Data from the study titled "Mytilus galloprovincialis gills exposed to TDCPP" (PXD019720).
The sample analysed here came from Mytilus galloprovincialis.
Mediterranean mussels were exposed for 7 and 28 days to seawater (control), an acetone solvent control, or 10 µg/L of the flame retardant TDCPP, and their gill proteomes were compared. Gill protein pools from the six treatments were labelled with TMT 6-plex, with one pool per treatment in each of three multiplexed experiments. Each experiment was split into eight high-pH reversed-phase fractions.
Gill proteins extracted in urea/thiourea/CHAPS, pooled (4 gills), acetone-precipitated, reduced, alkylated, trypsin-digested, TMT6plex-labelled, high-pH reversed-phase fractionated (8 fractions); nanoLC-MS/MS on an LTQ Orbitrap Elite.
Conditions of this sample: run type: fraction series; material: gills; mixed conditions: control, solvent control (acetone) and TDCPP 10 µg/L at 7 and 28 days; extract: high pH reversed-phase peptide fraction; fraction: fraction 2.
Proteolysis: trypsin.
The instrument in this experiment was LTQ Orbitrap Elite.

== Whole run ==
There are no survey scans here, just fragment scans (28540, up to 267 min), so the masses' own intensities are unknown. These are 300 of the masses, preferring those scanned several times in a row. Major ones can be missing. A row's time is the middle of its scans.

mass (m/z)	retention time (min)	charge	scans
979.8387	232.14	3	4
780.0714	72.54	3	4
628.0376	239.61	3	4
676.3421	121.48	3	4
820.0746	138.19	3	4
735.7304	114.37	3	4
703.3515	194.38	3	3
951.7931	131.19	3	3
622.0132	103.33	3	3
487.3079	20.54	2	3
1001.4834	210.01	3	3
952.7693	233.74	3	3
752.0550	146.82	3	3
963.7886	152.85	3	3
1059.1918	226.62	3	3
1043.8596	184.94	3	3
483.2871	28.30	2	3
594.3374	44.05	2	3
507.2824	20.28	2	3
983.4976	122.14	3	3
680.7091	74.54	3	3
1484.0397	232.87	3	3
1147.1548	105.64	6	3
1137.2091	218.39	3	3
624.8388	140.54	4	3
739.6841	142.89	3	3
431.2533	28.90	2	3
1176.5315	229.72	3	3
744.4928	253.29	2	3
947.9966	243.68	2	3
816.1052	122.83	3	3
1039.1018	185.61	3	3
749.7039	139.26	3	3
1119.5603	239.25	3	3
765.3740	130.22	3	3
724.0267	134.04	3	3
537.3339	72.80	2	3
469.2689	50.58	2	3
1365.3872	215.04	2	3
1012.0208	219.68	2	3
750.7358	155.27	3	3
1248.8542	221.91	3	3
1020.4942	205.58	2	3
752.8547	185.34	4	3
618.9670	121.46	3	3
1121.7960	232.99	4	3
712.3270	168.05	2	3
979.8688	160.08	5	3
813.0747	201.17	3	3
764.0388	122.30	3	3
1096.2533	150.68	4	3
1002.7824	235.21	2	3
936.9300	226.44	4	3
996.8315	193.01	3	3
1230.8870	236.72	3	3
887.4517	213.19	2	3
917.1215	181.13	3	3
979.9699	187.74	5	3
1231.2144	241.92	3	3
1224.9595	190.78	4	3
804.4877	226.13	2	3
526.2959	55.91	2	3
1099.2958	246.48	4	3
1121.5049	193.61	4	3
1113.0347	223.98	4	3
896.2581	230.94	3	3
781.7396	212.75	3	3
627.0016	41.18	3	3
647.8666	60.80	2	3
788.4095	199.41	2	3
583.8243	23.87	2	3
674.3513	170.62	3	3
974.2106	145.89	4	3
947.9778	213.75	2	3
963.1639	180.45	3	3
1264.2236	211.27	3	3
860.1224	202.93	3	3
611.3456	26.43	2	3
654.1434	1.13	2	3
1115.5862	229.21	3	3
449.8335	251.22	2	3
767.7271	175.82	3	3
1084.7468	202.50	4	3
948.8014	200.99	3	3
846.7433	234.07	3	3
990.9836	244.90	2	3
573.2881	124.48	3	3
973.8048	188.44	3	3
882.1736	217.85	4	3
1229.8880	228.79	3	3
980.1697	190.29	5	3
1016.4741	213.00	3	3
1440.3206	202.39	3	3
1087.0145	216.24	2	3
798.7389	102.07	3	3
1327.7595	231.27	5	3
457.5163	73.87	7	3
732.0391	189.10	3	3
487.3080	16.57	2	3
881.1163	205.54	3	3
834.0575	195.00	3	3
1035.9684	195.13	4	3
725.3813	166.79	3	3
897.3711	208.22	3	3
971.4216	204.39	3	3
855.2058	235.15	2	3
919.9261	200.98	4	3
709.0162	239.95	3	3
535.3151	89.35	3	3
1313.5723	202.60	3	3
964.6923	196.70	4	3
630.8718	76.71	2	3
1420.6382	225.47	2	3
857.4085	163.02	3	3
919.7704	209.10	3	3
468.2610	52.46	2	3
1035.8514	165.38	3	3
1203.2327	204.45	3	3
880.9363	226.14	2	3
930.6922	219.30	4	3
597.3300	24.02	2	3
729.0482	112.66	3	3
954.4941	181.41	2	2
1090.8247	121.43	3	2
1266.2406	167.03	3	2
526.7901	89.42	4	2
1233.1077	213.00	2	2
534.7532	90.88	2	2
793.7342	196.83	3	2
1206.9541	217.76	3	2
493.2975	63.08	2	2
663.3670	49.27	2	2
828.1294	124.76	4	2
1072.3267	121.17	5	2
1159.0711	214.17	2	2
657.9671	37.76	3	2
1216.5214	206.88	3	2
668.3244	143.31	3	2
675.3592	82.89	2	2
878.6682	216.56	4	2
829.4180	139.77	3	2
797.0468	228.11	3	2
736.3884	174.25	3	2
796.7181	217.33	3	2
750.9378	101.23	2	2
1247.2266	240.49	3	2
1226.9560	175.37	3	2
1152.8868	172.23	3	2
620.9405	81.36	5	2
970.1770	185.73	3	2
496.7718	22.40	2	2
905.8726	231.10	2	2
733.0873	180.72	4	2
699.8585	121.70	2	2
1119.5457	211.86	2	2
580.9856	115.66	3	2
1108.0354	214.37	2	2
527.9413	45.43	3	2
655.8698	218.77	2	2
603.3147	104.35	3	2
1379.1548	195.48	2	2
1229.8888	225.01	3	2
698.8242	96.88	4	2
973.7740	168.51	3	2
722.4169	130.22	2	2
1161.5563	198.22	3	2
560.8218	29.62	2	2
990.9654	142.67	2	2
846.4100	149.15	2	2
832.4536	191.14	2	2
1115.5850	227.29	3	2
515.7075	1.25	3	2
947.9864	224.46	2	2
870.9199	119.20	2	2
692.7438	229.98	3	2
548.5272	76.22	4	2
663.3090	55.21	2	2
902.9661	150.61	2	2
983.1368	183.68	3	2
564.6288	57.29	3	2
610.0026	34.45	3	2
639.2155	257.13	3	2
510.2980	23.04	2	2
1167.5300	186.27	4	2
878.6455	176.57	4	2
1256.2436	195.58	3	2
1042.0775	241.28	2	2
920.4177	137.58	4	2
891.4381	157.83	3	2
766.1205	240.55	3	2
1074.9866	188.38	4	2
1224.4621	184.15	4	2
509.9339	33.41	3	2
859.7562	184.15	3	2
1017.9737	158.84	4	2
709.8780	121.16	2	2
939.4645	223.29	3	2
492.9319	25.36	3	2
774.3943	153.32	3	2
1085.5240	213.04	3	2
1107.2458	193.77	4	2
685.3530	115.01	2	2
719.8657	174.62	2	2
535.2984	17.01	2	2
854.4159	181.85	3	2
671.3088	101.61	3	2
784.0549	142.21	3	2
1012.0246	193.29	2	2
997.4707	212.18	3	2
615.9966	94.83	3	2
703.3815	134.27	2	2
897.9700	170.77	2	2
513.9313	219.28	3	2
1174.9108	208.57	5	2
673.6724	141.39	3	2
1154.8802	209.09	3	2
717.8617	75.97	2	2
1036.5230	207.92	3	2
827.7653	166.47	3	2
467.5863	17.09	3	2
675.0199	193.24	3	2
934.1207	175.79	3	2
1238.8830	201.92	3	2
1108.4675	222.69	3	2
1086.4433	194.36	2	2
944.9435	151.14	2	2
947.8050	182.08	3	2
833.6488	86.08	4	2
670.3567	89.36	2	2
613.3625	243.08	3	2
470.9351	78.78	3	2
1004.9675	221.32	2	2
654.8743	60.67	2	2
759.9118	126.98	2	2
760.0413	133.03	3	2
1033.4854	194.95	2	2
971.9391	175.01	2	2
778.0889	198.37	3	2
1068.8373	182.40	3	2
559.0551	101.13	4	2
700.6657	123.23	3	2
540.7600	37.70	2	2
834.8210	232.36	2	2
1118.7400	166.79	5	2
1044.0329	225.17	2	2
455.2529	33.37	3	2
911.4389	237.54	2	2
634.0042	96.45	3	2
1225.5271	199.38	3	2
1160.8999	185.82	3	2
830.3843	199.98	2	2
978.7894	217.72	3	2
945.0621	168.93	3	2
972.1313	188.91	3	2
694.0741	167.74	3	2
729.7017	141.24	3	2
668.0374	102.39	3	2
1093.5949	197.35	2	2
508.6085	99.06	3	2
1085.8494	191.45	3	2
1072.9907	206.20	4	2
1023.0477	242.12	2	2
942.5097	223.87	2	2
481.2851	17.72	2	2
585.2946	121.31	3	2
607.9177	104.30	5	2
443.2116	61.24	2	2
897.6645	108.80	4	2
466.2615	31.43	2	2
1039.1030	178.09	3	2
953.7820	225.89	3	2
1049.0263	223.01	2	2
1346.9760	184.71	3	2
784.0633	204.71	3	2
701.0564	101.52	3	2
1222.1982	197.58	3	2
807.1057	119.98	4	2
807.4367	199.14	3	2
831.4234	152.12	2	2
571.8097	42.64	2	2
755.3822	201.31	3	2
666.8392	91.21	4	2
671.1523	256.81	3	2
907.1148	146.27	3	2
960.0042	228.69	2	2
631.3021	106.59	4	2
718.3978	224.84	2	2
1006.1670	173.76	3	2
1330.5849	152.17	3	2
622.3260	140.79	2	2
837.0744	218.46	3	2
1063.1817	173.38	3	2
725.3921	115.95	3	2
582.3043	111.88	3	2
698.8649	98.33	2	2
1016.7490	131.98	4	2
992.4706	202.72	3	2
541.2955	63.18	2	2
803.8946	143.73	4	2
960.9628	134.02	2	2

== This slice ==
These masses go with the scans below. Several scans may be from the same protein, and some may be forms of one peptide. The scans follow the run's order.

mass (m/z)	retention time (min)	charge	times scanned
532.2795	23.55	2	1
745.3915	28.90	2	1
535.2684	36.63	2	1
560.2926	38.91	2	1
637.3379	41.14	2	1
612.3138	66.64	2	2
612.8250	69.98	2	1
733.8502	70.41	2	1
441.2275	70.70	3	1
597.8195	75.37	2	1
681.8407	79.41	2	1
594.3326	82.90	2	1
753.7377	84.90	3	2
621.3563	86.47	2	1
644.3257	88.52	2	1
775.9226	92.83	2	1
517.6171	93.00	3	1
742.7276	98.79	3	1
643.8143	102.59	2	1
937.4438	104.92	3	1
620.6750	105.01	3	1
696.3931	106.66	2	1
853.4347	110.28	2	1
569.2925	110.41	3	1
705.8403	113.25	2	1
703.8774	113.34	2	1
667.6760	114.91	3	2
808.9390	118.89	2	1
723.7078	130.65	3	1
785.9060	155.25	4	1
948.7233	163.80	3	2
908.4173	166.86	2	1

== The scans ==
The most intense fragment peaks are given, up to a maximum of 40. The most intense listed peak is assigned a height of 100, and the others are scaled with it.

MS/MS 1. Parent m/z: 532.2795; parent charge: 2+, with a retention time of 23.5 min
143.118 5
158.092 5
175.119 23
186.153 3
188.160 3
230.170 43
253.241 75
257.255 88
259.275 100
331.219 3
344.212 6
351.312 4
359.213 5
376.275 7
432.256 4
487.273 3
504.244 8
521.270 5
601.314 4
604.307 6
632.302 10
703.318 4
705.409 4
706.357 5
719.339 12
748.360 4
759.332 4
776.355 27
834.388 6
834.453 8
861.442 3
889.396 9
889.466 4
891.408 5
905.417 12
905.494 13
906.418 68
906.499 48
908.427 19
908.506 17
Leading candidate: (tmt)-NC(cam)QSGIR 0.85; else other 0.15
Source protein: SCP domain-containing protein (MGAL_10B089594, A0A8B6ETA0)
Annotation: y1-NH3 = 158.092; y1 = 175.119; tag ion = 230.170; b1 = 344.212; y4 = 432.256; b2 = 504.244; a3 = 604.307; b3 = 632.302; y6-NH3 = 703.318; b4 = 719.339; a5 = 748.360; b5-NH3 = 759.332; b5 = 776.355

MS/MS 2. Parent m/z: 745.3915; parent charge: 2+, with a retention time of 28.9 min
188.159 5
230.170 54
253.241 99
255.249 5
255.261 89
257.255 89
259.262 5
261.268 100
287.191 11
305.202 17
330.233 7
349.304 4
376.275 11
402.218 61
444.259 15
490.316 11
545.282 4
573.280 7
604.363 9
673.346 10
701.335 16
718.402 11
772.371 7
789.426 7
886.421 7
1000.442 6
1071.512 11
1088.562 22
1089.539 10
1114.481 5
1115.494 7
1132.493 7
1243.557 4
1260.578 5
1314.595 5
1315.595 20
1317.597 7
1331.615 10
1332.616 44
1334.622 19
Leading candidate: (tmt)-GN(deam)GNQANNNK(tmt) 0.99
Source protein: Uncharacterized protein (MGAL_10B012054, A0A8B6F1R7)
Annotation: tag ion = 230.170; b1 = 287.191; y1 = 376.275; b2 = 402.218; y2 = 490.316; b4 = 573.280; y3 = 604.363; a5 = 673.346; b5 = 701.335; y4 = 718.402; b6 = 772.371; b7 = 886.421; y8 = 1088.562

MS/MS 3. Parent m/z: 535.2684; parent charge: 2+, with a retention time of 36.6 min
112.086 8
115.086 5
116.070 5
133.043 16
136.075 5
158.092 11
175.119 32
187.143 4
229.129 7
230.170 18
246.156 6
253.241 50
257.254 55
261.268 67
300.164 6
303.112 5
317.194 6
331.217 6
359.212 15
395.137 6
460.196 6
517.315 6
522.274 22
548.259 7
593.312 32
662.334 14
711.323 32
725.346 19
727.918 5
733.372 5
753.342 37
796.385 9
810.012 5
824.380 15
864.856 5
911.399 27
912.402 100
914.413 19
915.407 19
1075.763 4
Leading candidate: (tmt)-EYAC(cam)AAR 0.99
Source protein: SCP domain-containing protein (MGAL_10B089594, A0A8B6ETA0)
Annotation: immonium R-NH3 = 112.086; immonium C(cam) = 133.043; immonium Y = 136.075; y1-NH3 = 158.092; y1 = 175.119; y2-NH3 = 229.129; tag ion = 230.170; y2 = 246.156; y3-NH3 = 300.164; AC(cam)A internal = 303.112; y3 = 317.194; a1 = 331.217; b1 = 359.212; YAC(cam) internal = 395.137; y4-NH3 = 460.196; b2 = 522.274; y5 = 548.259; b3 = 593.312; y6 = 711.323; a4 = 725.346; b4 = 753.342; a5 = 796.385; b5 = 824.380

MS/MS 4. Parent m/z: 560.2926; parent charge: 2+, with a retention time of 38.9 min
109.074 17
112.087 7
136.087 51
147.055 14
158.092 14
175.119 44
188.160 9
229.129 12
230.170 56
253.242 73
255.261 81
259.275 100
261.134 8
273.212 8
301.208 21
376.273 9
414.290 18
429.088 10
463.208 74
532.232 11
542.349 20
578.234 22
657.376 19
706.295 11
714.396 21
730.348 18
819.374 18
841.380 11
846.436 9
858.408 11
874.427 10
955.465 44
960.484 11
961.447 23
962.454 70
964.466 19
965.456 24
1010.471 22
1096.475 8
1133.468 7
Leading candidate: (tmt)-ALQN(deam)GC(cam)AR 0.99
Source protein: BTB/POZ domain-containing protein 16 (MGAL_10B092094, A0A8B6BHP5)
Annotation: immonium R-NH3 = 112.087; y1-NH3 = 158.092; y1 = 175.119; y2-NH3 = 229.129; tag ion = 230.170; a1 = 273.212; b1 = 301.208; b2 = 414.290; y4 = 463.208; b3 = 542.349; y5 = 578.234; b4 = 657.376; y6 = 706.295; b5 = 714.396; y7 = 819.374; a6 = 846.436; b6 = 874.427

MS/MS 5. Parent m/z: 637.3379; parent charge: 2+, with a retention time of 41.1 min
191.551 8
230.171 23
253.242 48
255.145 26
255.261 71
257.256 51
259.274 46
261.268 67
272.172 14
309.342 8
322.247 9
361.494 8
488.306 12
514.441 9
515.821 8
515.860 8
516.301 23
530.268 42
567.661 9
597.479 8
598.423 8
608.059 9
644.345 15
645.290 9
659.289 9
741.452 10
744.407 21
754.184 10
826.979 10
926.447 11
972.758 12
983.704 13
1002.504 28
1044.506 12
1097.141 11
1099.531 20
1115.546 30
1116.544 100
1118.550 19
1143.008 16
Leading candidate: (tmt)-SAQLDGSNPR 0.90
Source protein: Uncharacterized protein (AM593_03097, A0A3L5TUH1)
Annotation: tag ion = 230.171; y2-NH3 = 255.145; y2 = 272.172; a3 = 488.306; b3 = 516.301; y5 = 530.268; y6 = 645.290; b5 = 744.407; b8 = 1002.504

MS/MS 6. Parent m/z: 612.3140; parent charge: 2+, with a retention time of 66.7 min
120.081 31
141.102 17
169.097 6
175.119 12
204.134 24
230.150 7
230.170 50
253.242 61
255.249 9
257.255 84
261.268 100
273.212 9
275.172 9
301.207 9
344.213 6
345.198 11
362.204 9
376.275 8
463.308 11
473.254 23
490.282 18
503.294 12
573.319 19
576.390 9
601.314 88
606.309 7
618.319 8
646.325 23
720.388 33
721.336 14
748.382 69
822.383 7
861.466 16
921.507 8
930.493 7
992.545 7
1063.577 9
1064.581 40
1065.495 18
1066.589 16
Leading candidate: (tmt)-NFDDTQVR 0.90
Source protein: Aubergine (MGAL_10B073040, A0A8B6G8F3)
Annotation: immonium F = 120.081; y1 = 175.119; tag ion = 230.170; b1 = 344.213; y4 = 503.294; b3 = 606.309; y5 = 618.319; b4 = 721.336; b5 = 822.383

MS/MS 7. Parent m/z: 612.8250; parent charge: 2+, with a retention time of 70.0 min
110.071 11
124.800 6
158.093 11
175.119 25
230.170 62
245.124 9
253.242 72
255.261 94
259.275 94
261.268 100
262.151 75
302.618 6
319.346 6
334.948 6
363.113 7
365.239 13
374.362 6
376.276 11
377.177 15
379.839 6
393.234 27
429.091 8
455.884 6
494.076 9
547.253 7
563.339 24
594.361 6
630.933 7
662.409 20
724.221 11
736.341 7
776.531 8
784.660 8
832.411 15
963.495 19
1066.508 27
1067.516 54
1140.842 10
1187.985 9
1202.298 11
Leading candidate: (tmt)-YVAVADDSR 0.99
Source protein: RING-type domain-containing protein (MGAL_10B080764, A0A8B6FL78)
Annotation: y1-NH3 = 158.093; y1 = 175.119; tag ion = 230.170; y2-NH3 = 245.124; y2 = 262.151; a1 = 365.239; y3 = 377.177; b1 = 393.234; b3 = 563.339; b4 = 662.409; y8 = 832.411; b7 = 963.495

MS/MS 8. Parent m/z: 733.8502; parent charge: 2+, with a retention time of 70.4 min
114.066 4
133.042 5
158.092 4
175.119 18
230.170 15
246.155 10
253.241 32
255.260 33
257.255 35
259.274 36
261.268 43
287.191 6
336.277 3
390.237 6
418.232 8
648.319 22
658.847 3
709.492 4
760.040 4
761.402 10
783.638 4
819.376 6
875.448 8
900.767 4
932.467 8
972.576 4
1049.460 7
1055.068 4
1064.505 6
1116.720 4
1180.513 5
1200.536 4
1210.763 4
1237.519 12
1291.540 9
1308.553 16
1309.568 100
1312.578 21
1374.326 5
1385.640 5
Leading candidate: (tmt)-GMTELNGC(cam)EAR 0.99
Source protein: E1 ubiquitin-activating enzyme (MGAL_10B049942, A0A8B6GA99)
Annotation: immonium C(cam) = 133.042; y1-NH3 = 158.092; y1 = 175.119; tag ion = 230.170; y2 = 246.155; b1 = 287.191; a2 = 390.237; b2 = 418.232; b4 = 648.319; b5 = 761.402; y7 = 819.376; b6 = 875.448; b7 = 932.467; y9 = 1049.460; y10 = 1180.513

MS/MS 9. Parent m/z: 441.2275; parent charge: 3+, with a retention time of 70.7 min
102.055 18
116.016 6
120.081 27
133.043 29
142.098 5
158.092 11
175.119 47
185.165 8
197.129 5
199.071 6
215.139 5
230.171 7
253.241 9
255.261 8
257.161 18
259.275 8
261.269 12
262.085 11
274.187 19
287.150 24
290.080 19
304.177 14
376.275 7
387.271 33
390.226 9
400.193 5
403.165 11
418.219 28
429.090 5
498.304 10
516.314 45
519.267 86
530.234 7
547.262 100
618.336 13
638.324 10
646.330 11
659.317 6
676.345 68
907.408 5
Leading candidate: FRNEVC(cam)ELVR 0.99
Source protein: DUF1330 domain-containing protein (MGAL_10B028716, A0A8B6EC95)
Annotation: immonium E = 102.055; immonium F = 120.081; immonium C(cam) = 133.043; y1-NH3 = 158.092; y1 = 175.119; y2-NH3 = 257.161; C(cam)E-CO internal = 262.085; y2 = 274.187; b2-NH3 = 287.150; C(cam)E internal = 290.080; b2 = 304.177; y3 = 387.271; a3 = 390.226; RNE internal = 400.193; C(cam)EL internal = 403.165; b3 = 418.219; y4-H2O = 498.304; y4 = 516.314; a4 = 519.267; b4-NH3 = 530.234; b4 = 547.262; a5 = 618.336; b5 = 646.330; y5-NH3 = 659.317; y5 = 676.345

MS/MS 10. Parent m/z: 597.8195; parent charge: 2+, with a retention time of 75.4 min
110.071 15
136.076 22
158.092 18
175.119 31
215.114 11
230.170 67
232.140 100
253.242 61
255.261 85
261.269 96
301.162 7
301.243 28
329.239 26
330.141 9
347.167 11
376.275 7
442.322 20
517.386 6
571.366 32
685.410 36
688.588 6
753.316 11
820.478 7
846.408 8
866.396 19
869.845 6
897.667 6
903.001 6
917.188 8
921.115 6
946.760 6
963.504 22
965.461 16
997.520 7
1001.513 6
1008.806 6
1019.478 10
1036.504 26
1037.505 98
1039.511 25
Leading candidate: (tmt)-VIENYN(deam)GR 0.99
Source protein: DUF1330 domain-containing protein (MGAL_10B028716, A0A8B6EC95)
Annotation: immonium Y = 136.076; y1-NH3 = 158.092; y1 = 175.119; y2-NH3 = 215.114; tag ion = 230.170; y2 = 232.140; a1 = 301.243; b1 = 329.239; y3-NH3 = 330.141; y3 = 347.167; b2 = 442.322; b3 = 571.366; b4 = 685.410; y6 = 753.316; y7 = 866.396; b6 = 963.504

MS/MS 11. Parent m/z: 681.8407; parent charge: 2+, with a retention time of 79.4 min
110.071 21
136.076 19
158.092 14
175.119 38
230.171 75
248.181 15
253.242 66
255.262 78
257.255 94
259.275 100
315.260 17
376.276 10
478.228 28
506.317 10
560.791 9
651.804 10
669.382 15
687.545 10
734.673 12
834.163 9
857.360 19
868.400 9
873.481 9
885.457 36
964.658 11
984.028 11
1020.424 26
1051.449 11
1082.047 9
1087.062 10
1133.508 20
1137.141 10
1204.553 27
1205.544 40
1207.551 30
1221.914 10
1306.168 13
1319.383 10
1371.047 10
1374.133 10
Leading candidate: (tmt)-IYYTDSSER 0.80; else other 0.20
Source protein: RING-type domain-containing protein (MGAL_10B080764, A0A8B6FL78), if the peptide is right
Annotation: immonium Y = 136.076; y1-NH3 = 158.092; y1 = 175.119; tag ion = 230.171; a1 = 315.260; y4 = 478.228; b2 = 506.317; b3 = 669.382; y7 = 857.360; b5 = 885.457; y8 = 1020.424

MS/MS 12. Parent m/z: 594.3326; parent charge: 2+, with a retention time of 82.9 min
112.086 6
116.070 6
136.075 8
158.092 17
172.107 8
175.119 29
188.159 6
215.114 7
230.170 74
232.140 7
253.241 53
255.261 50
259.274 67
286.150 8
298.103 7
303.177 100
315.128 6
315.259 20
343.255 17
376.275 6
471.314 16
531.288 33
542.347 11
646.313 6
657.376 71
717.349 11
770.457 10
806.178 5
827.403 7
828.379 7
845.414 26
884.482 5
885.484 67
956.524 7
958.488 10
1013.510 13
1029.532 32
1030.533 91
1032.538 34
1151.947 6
Leading candidate: (tmt)-IQADIDAGR 0.99
Source protein: Nesprin-1 (MGAL_10B092269, A0A8B6GHV0)
Annotation: immonium R-NH3 = 112.086; y1-NH3 = 158.092; y1 = 175.119; y2-NH3 = 215.114; tag ion = 230.170; y2 = 232.140; y3-NH3 = 286.150; y3 = 303.177; QAD internal = 315.128; a1 = 315.259; b1 = 343.255; b2 = 471.314; y5 = 531.288; b3 = 542.347; y6 = 646.313; b4 = 657.376; y7 = 717.349; b5 = 770.457; y8-H2O = 827.403; y8-NH3 = 828.379; y8 = 845.414; b6 = 885.484; b7 = 956.524

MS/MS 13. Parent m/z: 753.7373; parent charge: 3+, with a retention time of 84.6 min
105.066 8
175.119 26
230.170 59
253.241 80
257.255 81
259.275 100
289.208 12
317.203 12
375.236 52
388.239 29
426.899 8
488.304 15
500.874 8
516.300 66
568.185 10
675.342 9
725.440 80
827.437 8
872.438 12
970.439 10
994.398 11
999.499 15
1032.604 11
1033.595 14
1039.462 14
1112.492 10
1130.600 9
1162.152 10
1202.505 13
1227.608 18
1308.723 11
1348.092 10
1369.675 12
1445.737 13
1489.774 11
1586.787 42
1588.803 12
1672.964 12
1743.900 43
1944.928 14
Leading candidate: (tmt)-SAQPEEQLDK(tmt)ANDISR 0.99
Source protein: Nesprin-1 (MGAL_10B092269, A0A8B6GHV0)
Annotation: y1 = 175.119; tag ion = 230.170; a1 = 289.208; b1 = 317.203; y3 = 375.236; b2 = 388.239; a3 = 488.304; b3 = 516.300; y6 = 675.342; b7 = 999.499; y7 = 1032.604; y8-NH3 = 1130.600; b9 = 1227.608; y13 = 1743.900

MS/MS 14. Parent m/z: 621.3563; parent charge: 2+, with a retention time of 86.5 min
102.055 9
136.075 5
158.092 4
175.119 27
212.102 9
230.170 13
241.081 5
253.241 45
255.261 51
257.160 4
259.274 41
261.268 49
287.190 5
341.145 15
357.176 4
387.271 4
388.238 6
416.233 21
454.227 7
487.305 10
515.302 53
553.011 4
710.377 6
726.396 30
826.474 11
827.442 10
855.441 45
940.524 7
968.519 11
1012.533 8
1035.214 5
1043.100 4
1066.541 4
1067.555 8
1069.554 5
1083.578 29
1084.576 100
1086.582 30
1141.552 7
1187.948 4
Leading candidate: (tmt)-GEVPNELVR 0.99
Source protein: UBX domain-containing protein 1 (MGAL_10B073290, A0A8B6GPT2)
Annotation: immonium E = 102.055; y1-NH3 = 158.092; y1 = 175.119; tag ion = 230.170; y2-NH3 = 257.160; b1 = 287.190; PNE internal = 341.145; NEL internal = 357.176; y3 = 387.271; a2 = 388.238; b2 = 416.233; PNEL internal = 454.227; a3 = 487.305; b3 = 515.302; y6-NH3 = 710.377; b5 = 726.396; y7 = 826.474; a6 = 827.442; b6 = 855.441; a7 = 940.524; b7 = 968.519

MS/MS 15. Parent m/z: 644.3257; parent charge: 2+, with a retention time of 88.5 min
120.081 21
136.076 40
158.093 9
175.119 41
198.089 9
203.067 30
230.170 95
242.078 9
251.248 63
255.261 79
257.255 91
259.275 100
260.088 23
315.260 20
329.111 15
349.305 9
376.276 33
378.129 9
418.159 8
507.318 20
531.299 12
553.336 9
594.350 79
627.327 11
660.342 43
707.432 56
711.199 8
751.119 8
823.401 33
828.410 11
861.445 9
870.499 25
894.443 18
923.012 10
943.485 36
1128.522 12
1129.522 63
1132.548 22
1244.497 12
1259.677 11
Leading candidate: SDGSAYISMK(tmt) 0.99
Source protein: Apextrin C-terminal domain-containing protein (AM593_05886, A0A3L5TUL4)
Annotation: immonium Y = 136.076; b2 = 203.067; tag ion = 230.170; b3-H2O = 242.078; b3 = 260.088; b4-H2O = 329.111; y1 = 376.276; b5 = 418.159; y2 = 507.318; y3 = 594.350; y4 = 707.432; y5 = 870.499

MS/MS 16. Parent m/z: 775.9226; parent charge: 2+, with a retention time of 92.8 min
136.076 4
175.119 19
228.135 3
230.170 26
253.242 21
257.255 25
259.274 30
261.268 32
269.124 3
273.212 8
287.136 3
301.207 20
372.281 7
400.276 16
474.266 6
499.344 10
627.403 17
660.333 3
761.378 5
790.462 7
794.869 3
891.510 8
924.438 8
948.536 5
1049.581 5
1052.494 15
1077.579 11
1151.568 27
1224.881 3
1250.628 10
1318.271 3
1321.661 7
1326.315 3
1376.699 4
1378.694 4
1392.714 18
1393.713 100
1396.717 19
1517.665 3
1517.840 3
Leading candidate: (tmt)-AVVQYTGEVAER 0.99
Source protein: long-chain-fatty-acid--CoA ligase (MGAL_10B048638, A0A8B6BSQ7)
Annotation: immonium Y = 136.076; y1 = 175.119; VQ internal = 228.135; tag ion = 230.170; a1 = 273.212; y2-NH3 = 287.136; b1 = 301.207; a2 = 372.281; b2 = 400.276; y4 = 474.266; b3 = 499.344; b4 = 627.403; y6 = 660.333; y7 = 761.378; b5 = 790.462; b6 = 891.510; y8 = 924.438; b7 = 948.536; a8 = 1049.581; y9 = 1052.494; b8 = 1077.579; y10 = 1151.568; y11 = 1250.628

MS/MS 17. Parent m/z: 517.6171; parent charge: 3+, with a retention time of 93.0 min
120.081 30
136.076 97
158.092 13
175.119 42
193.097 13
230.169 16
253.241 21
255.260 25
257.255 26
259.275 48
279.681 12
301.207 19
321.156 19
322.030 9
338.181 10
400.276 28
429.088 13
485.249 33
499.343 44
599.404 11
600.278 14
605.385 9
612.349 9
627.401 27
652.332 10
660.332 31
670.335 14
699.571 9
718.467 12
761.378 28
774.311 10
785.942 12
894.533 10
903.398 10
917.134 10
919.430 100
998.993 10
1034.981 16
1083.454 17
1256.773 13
The same neutral mass as scan 16, in a different charge state and at about the same time. Shared peaks include that scan's b1, b2, b3, b4, y1, y6 and y7.
Leading candidate: (tmt)-AVVQYTGEVAER 0.99
Source protein: long-chain-fatty-acid--CoA ligase (MGAL_10B048638, A0A8B6BSQ7)
Annotation: immonium Y = 136.076; y1-NH3 = 158.092; y1 = 175.119; tag ion = 230.169; b1 = 301.207; b2 = 400.276; b3 = 499.343; a4 = 599.404; b4 = 627.401; y6 = 660.332; y7 = 761.378

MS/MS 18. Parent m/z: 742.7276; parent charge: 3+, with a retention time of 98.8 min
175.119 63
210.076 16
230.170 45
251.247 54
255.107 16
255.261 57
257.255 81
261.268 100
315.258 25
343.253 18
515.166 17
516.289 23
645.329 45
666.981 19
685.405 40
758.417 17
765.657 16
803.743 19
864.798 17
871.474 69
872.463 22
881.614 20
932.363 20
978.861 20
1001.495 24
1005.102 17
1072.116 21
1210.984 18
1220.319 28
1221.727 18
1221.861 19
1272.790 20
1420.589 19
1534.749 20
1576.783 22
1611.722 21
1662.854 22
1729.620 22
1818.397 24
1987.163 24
Leading candidate: (tmt)-ILNDGEPTRENIEAGVNR 0.99
Source protein: BCL2-associated athanogene 6 (MGAL_10B069681, A0A8B6G586)
Annotation: y1 = 175.119; tag ion = 230.170; a1 = 315.258; b1 = 343.253; y5 = 516.289; y6 = 645.329; b4 = 685.405; y7 = 758.417; b6 = 871.474; y8 = 872.463; y9 = 1001.495

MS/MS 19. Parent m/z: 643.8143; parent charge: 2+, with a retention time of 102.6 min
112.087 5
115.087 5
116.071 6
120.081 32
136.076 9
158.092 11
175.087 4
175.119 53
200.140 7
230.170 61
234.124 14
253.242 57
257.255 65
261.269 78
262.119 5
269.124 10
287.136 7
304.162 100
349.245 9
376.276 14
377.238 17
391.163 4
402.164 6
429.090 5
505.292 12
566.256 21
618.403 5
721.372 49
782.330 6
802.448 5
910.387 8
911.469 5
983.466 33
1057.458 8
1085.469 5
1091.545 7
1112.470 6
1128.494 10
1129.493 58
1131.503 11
Leading candidate: (tmt)-FQTDFDER 0.98
Source protein: Protein scribble (MGAL_10B085492, A0A8B6F0T3)
Annotation: immonium R-NH3 = 112.087; immonium F = 120.081; y1-NH3 = 158.092; y1 = 175.119; tag ion = 230.170; y2-NH3 = 287.136; y2 = 304.162; a1 = 349.245; b1 = 377.238; y3-NH3 = 402.164; b2 = 505.292; y4 = 566.256; b4 = 721.372; y6 = 782.330; y7 = 910.387; b6 = 983.466

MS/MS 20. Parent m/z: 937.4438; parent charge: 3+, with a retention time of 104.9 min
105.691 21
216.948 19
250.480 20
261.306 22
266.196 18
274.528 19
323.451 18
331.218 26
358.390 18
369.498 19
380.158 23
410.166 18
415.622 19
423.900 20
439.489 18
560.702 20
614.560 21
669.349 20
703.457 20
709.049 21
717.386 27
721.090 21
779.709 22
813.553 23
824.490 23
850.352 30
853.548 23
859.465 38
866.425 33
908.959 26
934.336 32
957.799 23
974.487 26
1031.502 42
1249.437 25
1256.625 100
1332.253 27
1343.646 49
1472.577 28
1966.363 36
Leading candidate: (tmt)-TPGHEDATQDWSPGAGDAATLEAQR 0.90
Source protein: Erythrocyte membrane protein band 4.1 (MGAL_10B088101, A0A8B6FT17)
Annotation: b1 = 331.218; y6 = 717.386; y8 = 859.465; b6 = 866.425; y9 = 974.487; y10 = 1031.502; y13 = 1256.625; y14 = 1343.646

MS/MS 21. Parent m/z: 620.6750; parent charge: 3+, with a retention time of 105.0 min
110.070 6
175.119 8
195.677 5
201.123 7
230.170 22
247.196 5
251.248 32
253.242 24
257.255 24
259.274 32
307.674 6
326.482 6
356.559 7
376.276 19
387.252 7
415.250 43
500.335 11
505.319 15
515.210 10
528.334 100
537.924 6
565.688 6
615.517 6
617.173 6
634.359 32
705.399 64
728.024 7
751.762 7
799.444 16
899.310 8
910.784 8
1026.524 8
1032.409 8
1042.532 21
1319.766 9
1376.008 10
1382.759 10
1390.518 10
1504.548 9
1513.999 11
Leading candidate: (tmt)-NALPSSQDIAEEK(tmt) 0.99
Source protein: Thymosin beta (MGAL_10B004180, A0A8B6DFA7)
Annotation: tag ion = 230.170; y1 = 376.276; a2 = 387.252; b2 = 415.250; a3 = 500.335; y2 = 505.319; PSSQD internal = 515.210; b3 = 528.334; y3 = 634.359; y4 = 705.399; b6 = 799.444; b8 = 1042.532

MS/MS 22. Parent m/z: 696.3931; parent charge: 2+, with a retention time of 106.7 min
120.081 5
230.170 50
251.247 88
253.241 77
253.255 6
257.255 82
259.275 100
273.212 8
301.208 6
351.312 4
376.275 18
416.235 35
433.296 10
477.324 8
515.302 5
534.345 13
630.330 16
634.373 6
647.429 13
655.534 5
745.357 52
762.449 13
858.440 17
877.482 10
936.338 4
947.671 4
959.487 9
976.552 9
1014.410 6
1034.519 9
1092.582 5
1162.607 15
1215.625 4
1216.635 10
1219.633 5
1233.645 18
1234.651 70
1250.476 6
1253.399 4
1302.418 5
Leading candidate: (tmt)-ADVDDLTGK(tmt) 0.99
Source protein: Uncharacterized protein (MGAL_10B066915, A0A8B6GLU9)
Annotation: tag ion = 230.170; a1 = 273.212; b1 = 301.208; y1 = 376.275; b2 = 416.235; y2 = 433.296; b3 = 515.302; y3 = 534.345; b4 = 630.330; y4 = 647.429; b5 = 745.357; y5 = 762.449; b6 = 858.440; y6 = 877.482; b7 = 959.487; y7 = 976.552

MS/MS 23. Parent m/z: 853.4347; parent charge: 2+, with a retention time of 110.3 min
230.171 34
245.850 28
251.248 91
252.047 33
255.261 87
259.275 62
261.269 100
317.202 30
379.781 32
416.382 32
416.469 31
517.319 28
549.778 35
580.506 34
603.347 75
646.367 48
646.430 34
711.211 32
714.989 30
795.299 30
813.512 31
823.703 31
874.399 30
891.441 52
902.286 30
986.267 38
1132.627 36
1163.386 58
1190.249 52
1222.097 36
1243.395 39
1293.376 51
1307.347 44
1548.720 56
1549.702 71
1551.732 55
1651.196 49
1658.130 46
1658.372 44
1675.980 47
Leading candidate: (tmt)-SVTEMNPDLSVER 0.90
Source protein: Erythrocyte membrane protein band 4.1 (MGAL_10B088101, A0A8B6FT17)
Annotation: tag ion = 230.171; b1 = 317.202; b3 = 517.319; y5 = 603.347; b4 = 646.367; b6 = 891.441

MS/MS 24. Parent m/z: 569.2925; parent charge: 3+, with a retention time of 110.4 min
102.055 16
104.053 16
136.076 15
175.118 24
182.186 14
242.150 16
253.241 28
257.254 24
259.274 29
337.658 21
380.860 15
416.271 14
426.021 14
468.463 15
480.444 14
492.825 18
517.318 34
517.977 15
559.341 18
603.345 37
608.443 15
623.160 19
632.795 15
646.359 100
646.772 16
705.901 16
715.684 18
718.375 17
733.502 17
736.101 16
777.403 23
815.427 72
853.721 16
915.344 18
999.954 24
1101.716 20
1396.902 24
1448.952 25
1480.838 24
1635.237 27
Same neutral mass as scan 23, in a different charge state and at about the same time. Shared peaks include scan 23's b3, b4 and y5.
Leading candidate: (tmt)-SVTEMNPDLSVER 0.99
Source protein: Erythrocyte membrane protein band 4.1 (MGAL_10B088101, A0A8B6FT17)
Annotation: immonium E = 102.055; immonium M = 104.053; y1 = 175.118; b2 = 416.271; b3 = 517.318; y5 = 603.345; b4 = 646.359; y6 = 718.375; b5 = 777.403; y7 = 815.427

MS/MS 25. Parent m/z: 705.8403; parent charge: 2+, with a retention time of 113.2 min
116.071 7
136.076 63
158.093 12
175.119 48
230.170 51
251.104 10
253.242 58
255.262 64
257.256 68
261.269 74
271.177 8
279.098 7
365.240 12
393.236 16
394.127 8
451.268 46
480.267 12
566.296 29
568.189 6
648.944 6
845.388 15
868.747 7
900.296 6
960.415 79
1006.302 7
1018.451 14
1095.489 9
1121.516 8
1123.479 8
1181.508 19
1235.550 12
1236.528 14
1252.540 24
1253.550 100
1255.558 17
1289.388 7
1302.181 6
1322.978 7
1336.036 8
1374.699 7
Leading candidate: (tmt)-YSSYDDYLR 0.99
Source protein: SCP domain-containing protein (MGAL_10B089594, A0A8B6ETA0)
Annotation: immonium Y = 136.076; y1-NH3 = 158.093; y1 = 175.119; tag ion = 230.170; y2-NH3 = 271.177; a1 = 365.240; b1 = 393.236; YDD internal = 394.127; y3 = 451.268; b2 = 480.267; y4 = 566.296; b5 = 845.388; b6 = 960.415; y8 = 1018.451; a7 = 1095.489; b7 = 1123.479

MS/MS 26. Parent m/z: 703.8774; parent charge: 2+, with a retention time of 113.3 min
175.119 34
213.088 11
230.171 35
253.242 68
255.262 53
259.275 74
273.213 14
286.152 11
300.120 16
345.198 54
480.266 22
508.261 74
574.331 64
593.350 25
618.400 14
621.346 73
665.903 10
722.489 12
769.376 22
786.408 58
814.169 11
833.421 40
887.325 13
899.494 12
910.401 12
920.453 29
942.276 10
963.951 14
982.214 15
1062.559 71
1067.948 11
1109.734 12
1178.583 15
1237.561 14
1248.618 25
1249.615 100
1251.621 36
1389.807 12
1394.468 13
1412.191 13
Leading candidate: (tmt)-DYIPDSLAQR 0.99
Source protein: WW domain-containing oxidoreductase (MGAL_10B022414, A0A8B6EIP0)
Annotation: y1 = 175.119; PD internal = 213.088; tag ion = 230.171; y2-NH3 = 286.152; PDS internal = 300.120; b1 = 345.198; a2 = 480.266; b2 = 508.261; y5 = 574.331; a3 = 593.350; b3 = 621.346; y7 = 786.408; b5 = 833.421; y8 = 899.494; b6 = 920.453; y9 = 1062.559

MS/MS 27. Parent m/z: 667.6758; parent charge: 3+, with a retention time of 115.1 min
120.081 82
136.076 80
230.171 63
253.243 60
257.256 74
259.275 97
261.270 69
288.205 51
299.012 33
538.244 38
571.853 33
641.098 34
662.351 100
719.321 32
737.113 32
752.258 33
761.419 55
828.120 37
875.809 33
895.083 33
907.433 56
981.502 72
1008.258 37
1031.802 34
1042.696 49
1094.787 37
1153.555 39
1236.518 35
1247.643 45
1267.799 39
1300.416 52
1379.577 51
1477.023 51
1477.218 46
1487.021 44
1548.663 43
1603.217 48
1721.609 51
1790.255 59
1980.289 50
Leading candidate: not identified

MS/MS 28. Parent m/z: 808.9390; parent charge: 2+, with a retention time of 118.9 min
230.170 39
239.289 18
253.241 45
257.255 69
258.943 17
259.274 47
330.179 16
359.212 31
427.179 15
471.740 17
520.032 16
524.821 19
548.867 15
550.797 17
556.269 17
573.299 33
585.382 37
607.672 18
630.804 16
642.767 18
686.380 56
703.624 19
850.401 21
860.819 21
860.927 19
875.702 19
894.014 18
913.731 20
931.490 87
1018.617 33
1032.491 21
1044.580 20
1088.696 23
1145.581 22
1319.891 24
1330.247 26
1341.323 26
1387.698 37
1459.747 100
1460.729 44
Leading candidate: (tmt)-ELLSSGDIPEATR 0.90
Source protein: Programmed cell death protein 4 (MGAL_10B022127, A0A8B6GZ77)
Annotation: tag ion = 230.170; y3-NH3 = 330.179; b1 = 359.212; y5-NH3 = 556.269; y5 = 573.299; b3 = 585.382; y6 = 686.380; b7 = 931.490; y10 = 1032.491; b8 = 1044.580; y11 = 1145.581

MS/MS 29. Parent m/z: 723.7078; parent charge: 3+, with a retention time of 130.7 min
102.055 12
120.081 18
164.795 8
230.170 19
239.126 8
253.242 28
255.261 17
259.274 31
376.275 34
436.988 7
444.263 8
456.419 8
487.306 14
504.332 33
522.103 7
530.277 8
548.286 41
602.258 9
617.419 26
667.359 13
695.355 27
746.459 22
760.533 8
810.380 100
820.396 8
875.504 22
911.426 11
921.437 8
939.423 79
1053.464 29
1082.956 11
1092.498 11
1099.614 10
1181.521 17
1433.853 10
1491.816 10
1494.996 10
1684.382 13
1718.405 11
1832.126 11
Leading candidate: (tmt)-SSGSFDENQLEELQK(tmt) 0.99
Source protein: E1 ubiquitin-activating enzyme (MGAL_10B049942, A0A8B6GA99)
Annotation: immonium E = 102.055; immonium F = 120.081; tag ion = 230.170; y1 = 376.275; y2-NH3 = 487.306; y2 = 504.332; b4-H2O = 530.277; b4 = 548.286; y3 = 617.419; a5 = 667.359; b5 = 695.355; y4 = 746.459; b6 = 810.380; y5 = 875.504; a7 = 911.426; b7 = 939.423; b8 = 1053.464; y7-NH3 = 1099.614; b9 = 1181.521

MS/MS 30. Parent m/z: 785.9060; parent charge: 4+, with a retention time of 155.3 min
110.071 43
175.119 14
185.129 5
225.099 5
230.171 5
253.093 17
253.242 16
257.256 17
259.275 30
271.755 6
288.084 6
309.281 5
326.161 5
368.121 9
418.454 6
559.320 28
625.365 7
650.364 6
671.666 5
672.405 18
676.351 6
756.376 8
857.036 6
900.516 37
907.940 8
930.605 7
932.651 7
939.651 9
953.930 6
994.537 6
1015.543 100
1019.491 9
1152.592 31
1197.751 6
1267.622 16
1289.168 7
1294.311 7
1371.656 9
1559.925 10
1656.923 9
Leading candidate: (tmt)-K(tmt)VVITDEGDDDDLDHDDLLAEAIR 0.90
Source protein: Erythrocyte membrane protein band 4.1 (MGAL_10B088101, A0A8B6FT17)
Annotation: immonium H = 110.071; y1 = 175.119; LA internal = 185.129; DH-CO internal = 225.099; tag ion = 230.171; DH internal = 253.093; GDD internal = 288.084; DHD internal = 368.121; y5 = 559.320; y6 = 672.405; y8 = 900.516; y9 = 1015.543; y11 = 1267.622

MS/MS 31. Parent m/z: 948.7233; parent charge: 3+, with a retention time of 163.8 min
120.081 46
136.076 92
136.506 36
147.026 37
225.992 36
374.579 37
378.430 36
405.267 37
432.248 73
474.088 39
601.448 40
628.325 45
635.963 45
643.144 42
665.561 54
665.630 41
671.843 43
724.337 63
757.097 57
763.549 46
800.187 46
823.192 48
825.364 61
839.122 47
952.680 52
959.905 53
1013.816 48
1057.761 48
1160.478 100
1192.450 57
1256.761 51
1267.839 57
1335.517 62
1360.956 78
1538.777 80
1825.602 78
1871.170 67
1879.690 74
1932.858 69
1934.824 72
Leading candidate: (tmt)-MAYDDYGDYGAFDDYESGYGQGR 0.60; else other 0.40
Source protein: Nucleolin (MGAL_10B010794, A0A8B6CDF0), if the peptide is right
Annotation: immonium F = 120.081; immonium Y = 136.076; b2 = 432.248; y7 = 724.337; b5 = 825.364; b8 = 1160.478

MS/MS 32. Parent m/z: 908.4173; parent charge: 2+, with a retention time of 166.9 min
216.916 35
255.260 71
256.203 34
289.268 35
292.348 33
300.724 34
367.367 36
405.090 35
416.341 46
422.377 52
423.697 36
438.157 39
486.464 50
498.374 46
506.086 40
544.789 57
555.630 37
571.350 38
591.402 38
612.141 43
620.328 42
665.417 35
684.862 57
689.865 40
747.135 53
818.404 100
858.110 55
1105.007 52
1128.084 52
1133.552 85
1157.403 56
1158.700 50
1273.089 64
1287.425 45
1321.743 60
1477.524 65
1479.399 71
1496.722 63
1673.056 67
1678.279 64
Leading candidate: (tmt)-SSLDADLDSYMQQN 0.40; else other 0.60
Source protein: Chromatin target of PRMT1 protein C-terminal domain-containing protein (MGAL_10B073752, A0A8B6HEY1), if the peptide is right
Annotation: b6 = 818.404; b9 = 1133.552

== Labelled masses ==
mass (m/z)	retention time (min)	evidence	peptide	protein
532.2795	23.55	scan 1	(tmt)-NC(cam)QSGIR	SCP domain-containing protein (A0A8B6ETA0)
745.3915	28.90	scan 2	(tmt)-GN(deam)GNQANNNK(tmt)	Uncharacterized protein (A0A8B6F1R7)
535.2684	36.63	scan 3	(tmt)-EYAC(cam)AAR	SCP domain-containing protein (A0A8B6ETA0)
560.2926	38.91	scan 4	(tmt)-ALQN(deam)GC(cam)AR	BTB/POZ domain-containing protein 16 (A0A8B6BHP5)
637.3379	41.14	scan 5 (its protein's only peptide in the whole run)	(tmt)-SAQLDGSNPR	Uncharacterized protein (A0A3L5TUH1) (rests on one peptide)
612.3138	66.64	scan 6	(tmt)-NFDDTQVR	Aubergine (A0A8B6G8F3)
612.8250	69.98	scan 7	(tmt)-YVAVADDSR	RING-type domain-containing protein (A0A8B6FL78)
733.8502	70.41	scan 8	(tmt)-GMTELNGC(cam)EAR	E1 ubiquitin-activating enzyme (A0A8B6GA99)
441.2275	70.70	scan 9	FRNEVC(cam)ELVR	DUF1330 domain-containing protein (A0A8B6EC95)
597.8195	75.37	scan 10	(tmt)-VIENYN(deam)GR	DUF1330 domain-containing protein (A0A8B6EC95)
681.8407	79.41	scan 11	(tmt)-IYYTDSSER (uncertain)	RING-type domain-containing protein (A0A8B6FL78), if the peptide is right
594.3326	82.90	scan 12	(tmt)-IQADIDAGR	Nesprin-1 (A0A8B6GHV0)
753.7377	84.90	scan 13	(tmt)-SAQPEEQLDK(tmt)ANDISR	Nesprin-1 (A0A8B6GHV0)
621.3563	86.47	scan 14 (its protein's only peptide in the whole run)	(tmt)-GEVPNELVR	UBX domain-containing protein 1 (A0A8B6GPT2) (rests on one peptide)
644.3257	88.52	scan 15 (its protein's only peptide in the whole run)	SDGSAYISMK(tmt)	Apextrin C-terminal domain-containing protein (A0A3L5TUL4) (rests on one peptide)
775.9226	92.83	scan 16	(tmt)-AVVQYTGEVAER	long-chain-fatty-acid--CoA ligase (A0A8B6BSQ7)
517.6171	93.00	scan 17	(tmt)-AVVQYTGEVAER	long-chain-fatty-acid--CoA ligase (A0A8B6BSQ7)
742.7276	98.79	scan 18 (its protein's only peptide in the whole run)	(tmt)-ILNDGEPTRENIEAGVNR	BCL2-associated athanogene 6 (A0A8B6G586) (rests on one peptide)
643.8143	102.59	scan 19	(tmt)-FQTDFDER	Protein scribble (A0A8B6F0T3)
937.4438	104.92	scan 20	(tmt)-TPGHEDATQDWSPGAGDAATLEAQR	Erythrocyte membrane protein band 4.1 (A0A8B6FT17)
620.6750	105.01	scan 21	(tmt)-NALPSSQDIAEEK(tmt)	Thymosin beta (A0A8B6DFA7)
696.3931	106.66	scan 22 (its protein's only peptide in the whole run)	(tmt)-ADVDDLTGK(tmt)	Uncharacterized protein (A0A8B6GLU9) (rests on one peptide)
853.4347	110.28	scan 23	(tmt)-SVTEMNPDLSVER	Erythrocyte membrane protein band 4.1 (A0A8B6FT17)
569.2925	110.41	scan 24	(tmt)-SVTEMNPDLSVER	Erythrocyte membrane protein band 4.1 (A0A8B6FT17)
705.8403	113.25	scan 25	(tmt)-YSSYDDYLR	SCP domain-containing protein (A0A8B6ETA0)
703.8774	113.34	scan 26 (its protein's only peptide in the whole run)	(tmt)-DYIPDSLAQR	WW domain-containing oxidoreductase (A0A8B6EIP0) (rests on one peptide)
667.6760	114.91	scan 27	no label	-
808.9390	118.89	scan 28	(tmt)-ELLSSGDIPEATR	Programmed cell death protein 4 (A0A8B6GZ77)
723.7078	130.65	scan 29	(tmt)-SSGSFDENQLEELQK(tmt)	E1 ubiquitin-activating enzyme (A0A8B6GA99)
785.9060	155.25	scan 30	(tmt)-K(tmt)VVITDEGDDDDLDHDDLLAEAIR	Erythrocyte membrane protein band 4.1 (A0A8B6FT17)
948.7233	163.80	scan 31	(tmt)-MAYDDYGDYGAFDDYESGYGQGR (uncertain)	Nucleolin (A0A8B6CDF0), if the peptide is right
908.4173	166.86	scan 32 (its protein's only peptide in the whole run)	(tmt)-SSLDADLDSYMQQN (only a guess)	Chromatin target of PRMT1 protein C-terminal domain-containing protein (A0A8B6HEY1), if the peptide is right (rests on one peptide)

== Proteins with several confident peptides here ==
- Scans 1, 3 and 25: 3 peptides of SCP domain-containing protein (MGAL_10B089594, A0A8B6ETA0). These scans cover residues 298-306 and 474-487 of its 494 residues.
- Scans 8 and 29: 2 peptides of E1 ubiquitin-activating enzyme (MGAL_10B049942, A0A8B6GA99). These scans cover residues 235-245 and 799-813 of its 1039 residues.
- Scans 9 and 10: 2 peptides of DUF1330 domain-containing protein (MGAL_10B028716, A0A8B6EC95). These scans cover residues 51-60 and 69-76 of its 251 residues.
- Scans 12 and 13: 2 peptides of Nesprin-1 (MGAL_10B092269, A0A8B6GHV0). These scans cover residues 1303-1311 and 1492-1507 of its 2602 residues.
- Scans 20, 23, 24 and 30: 3 peptides of Erythrocyte membrane protein band 4.1 (MGAL_10B088101, A0A8B6FT17). These scans cover residues 597-621 and 964-1000 of its 1012 residues.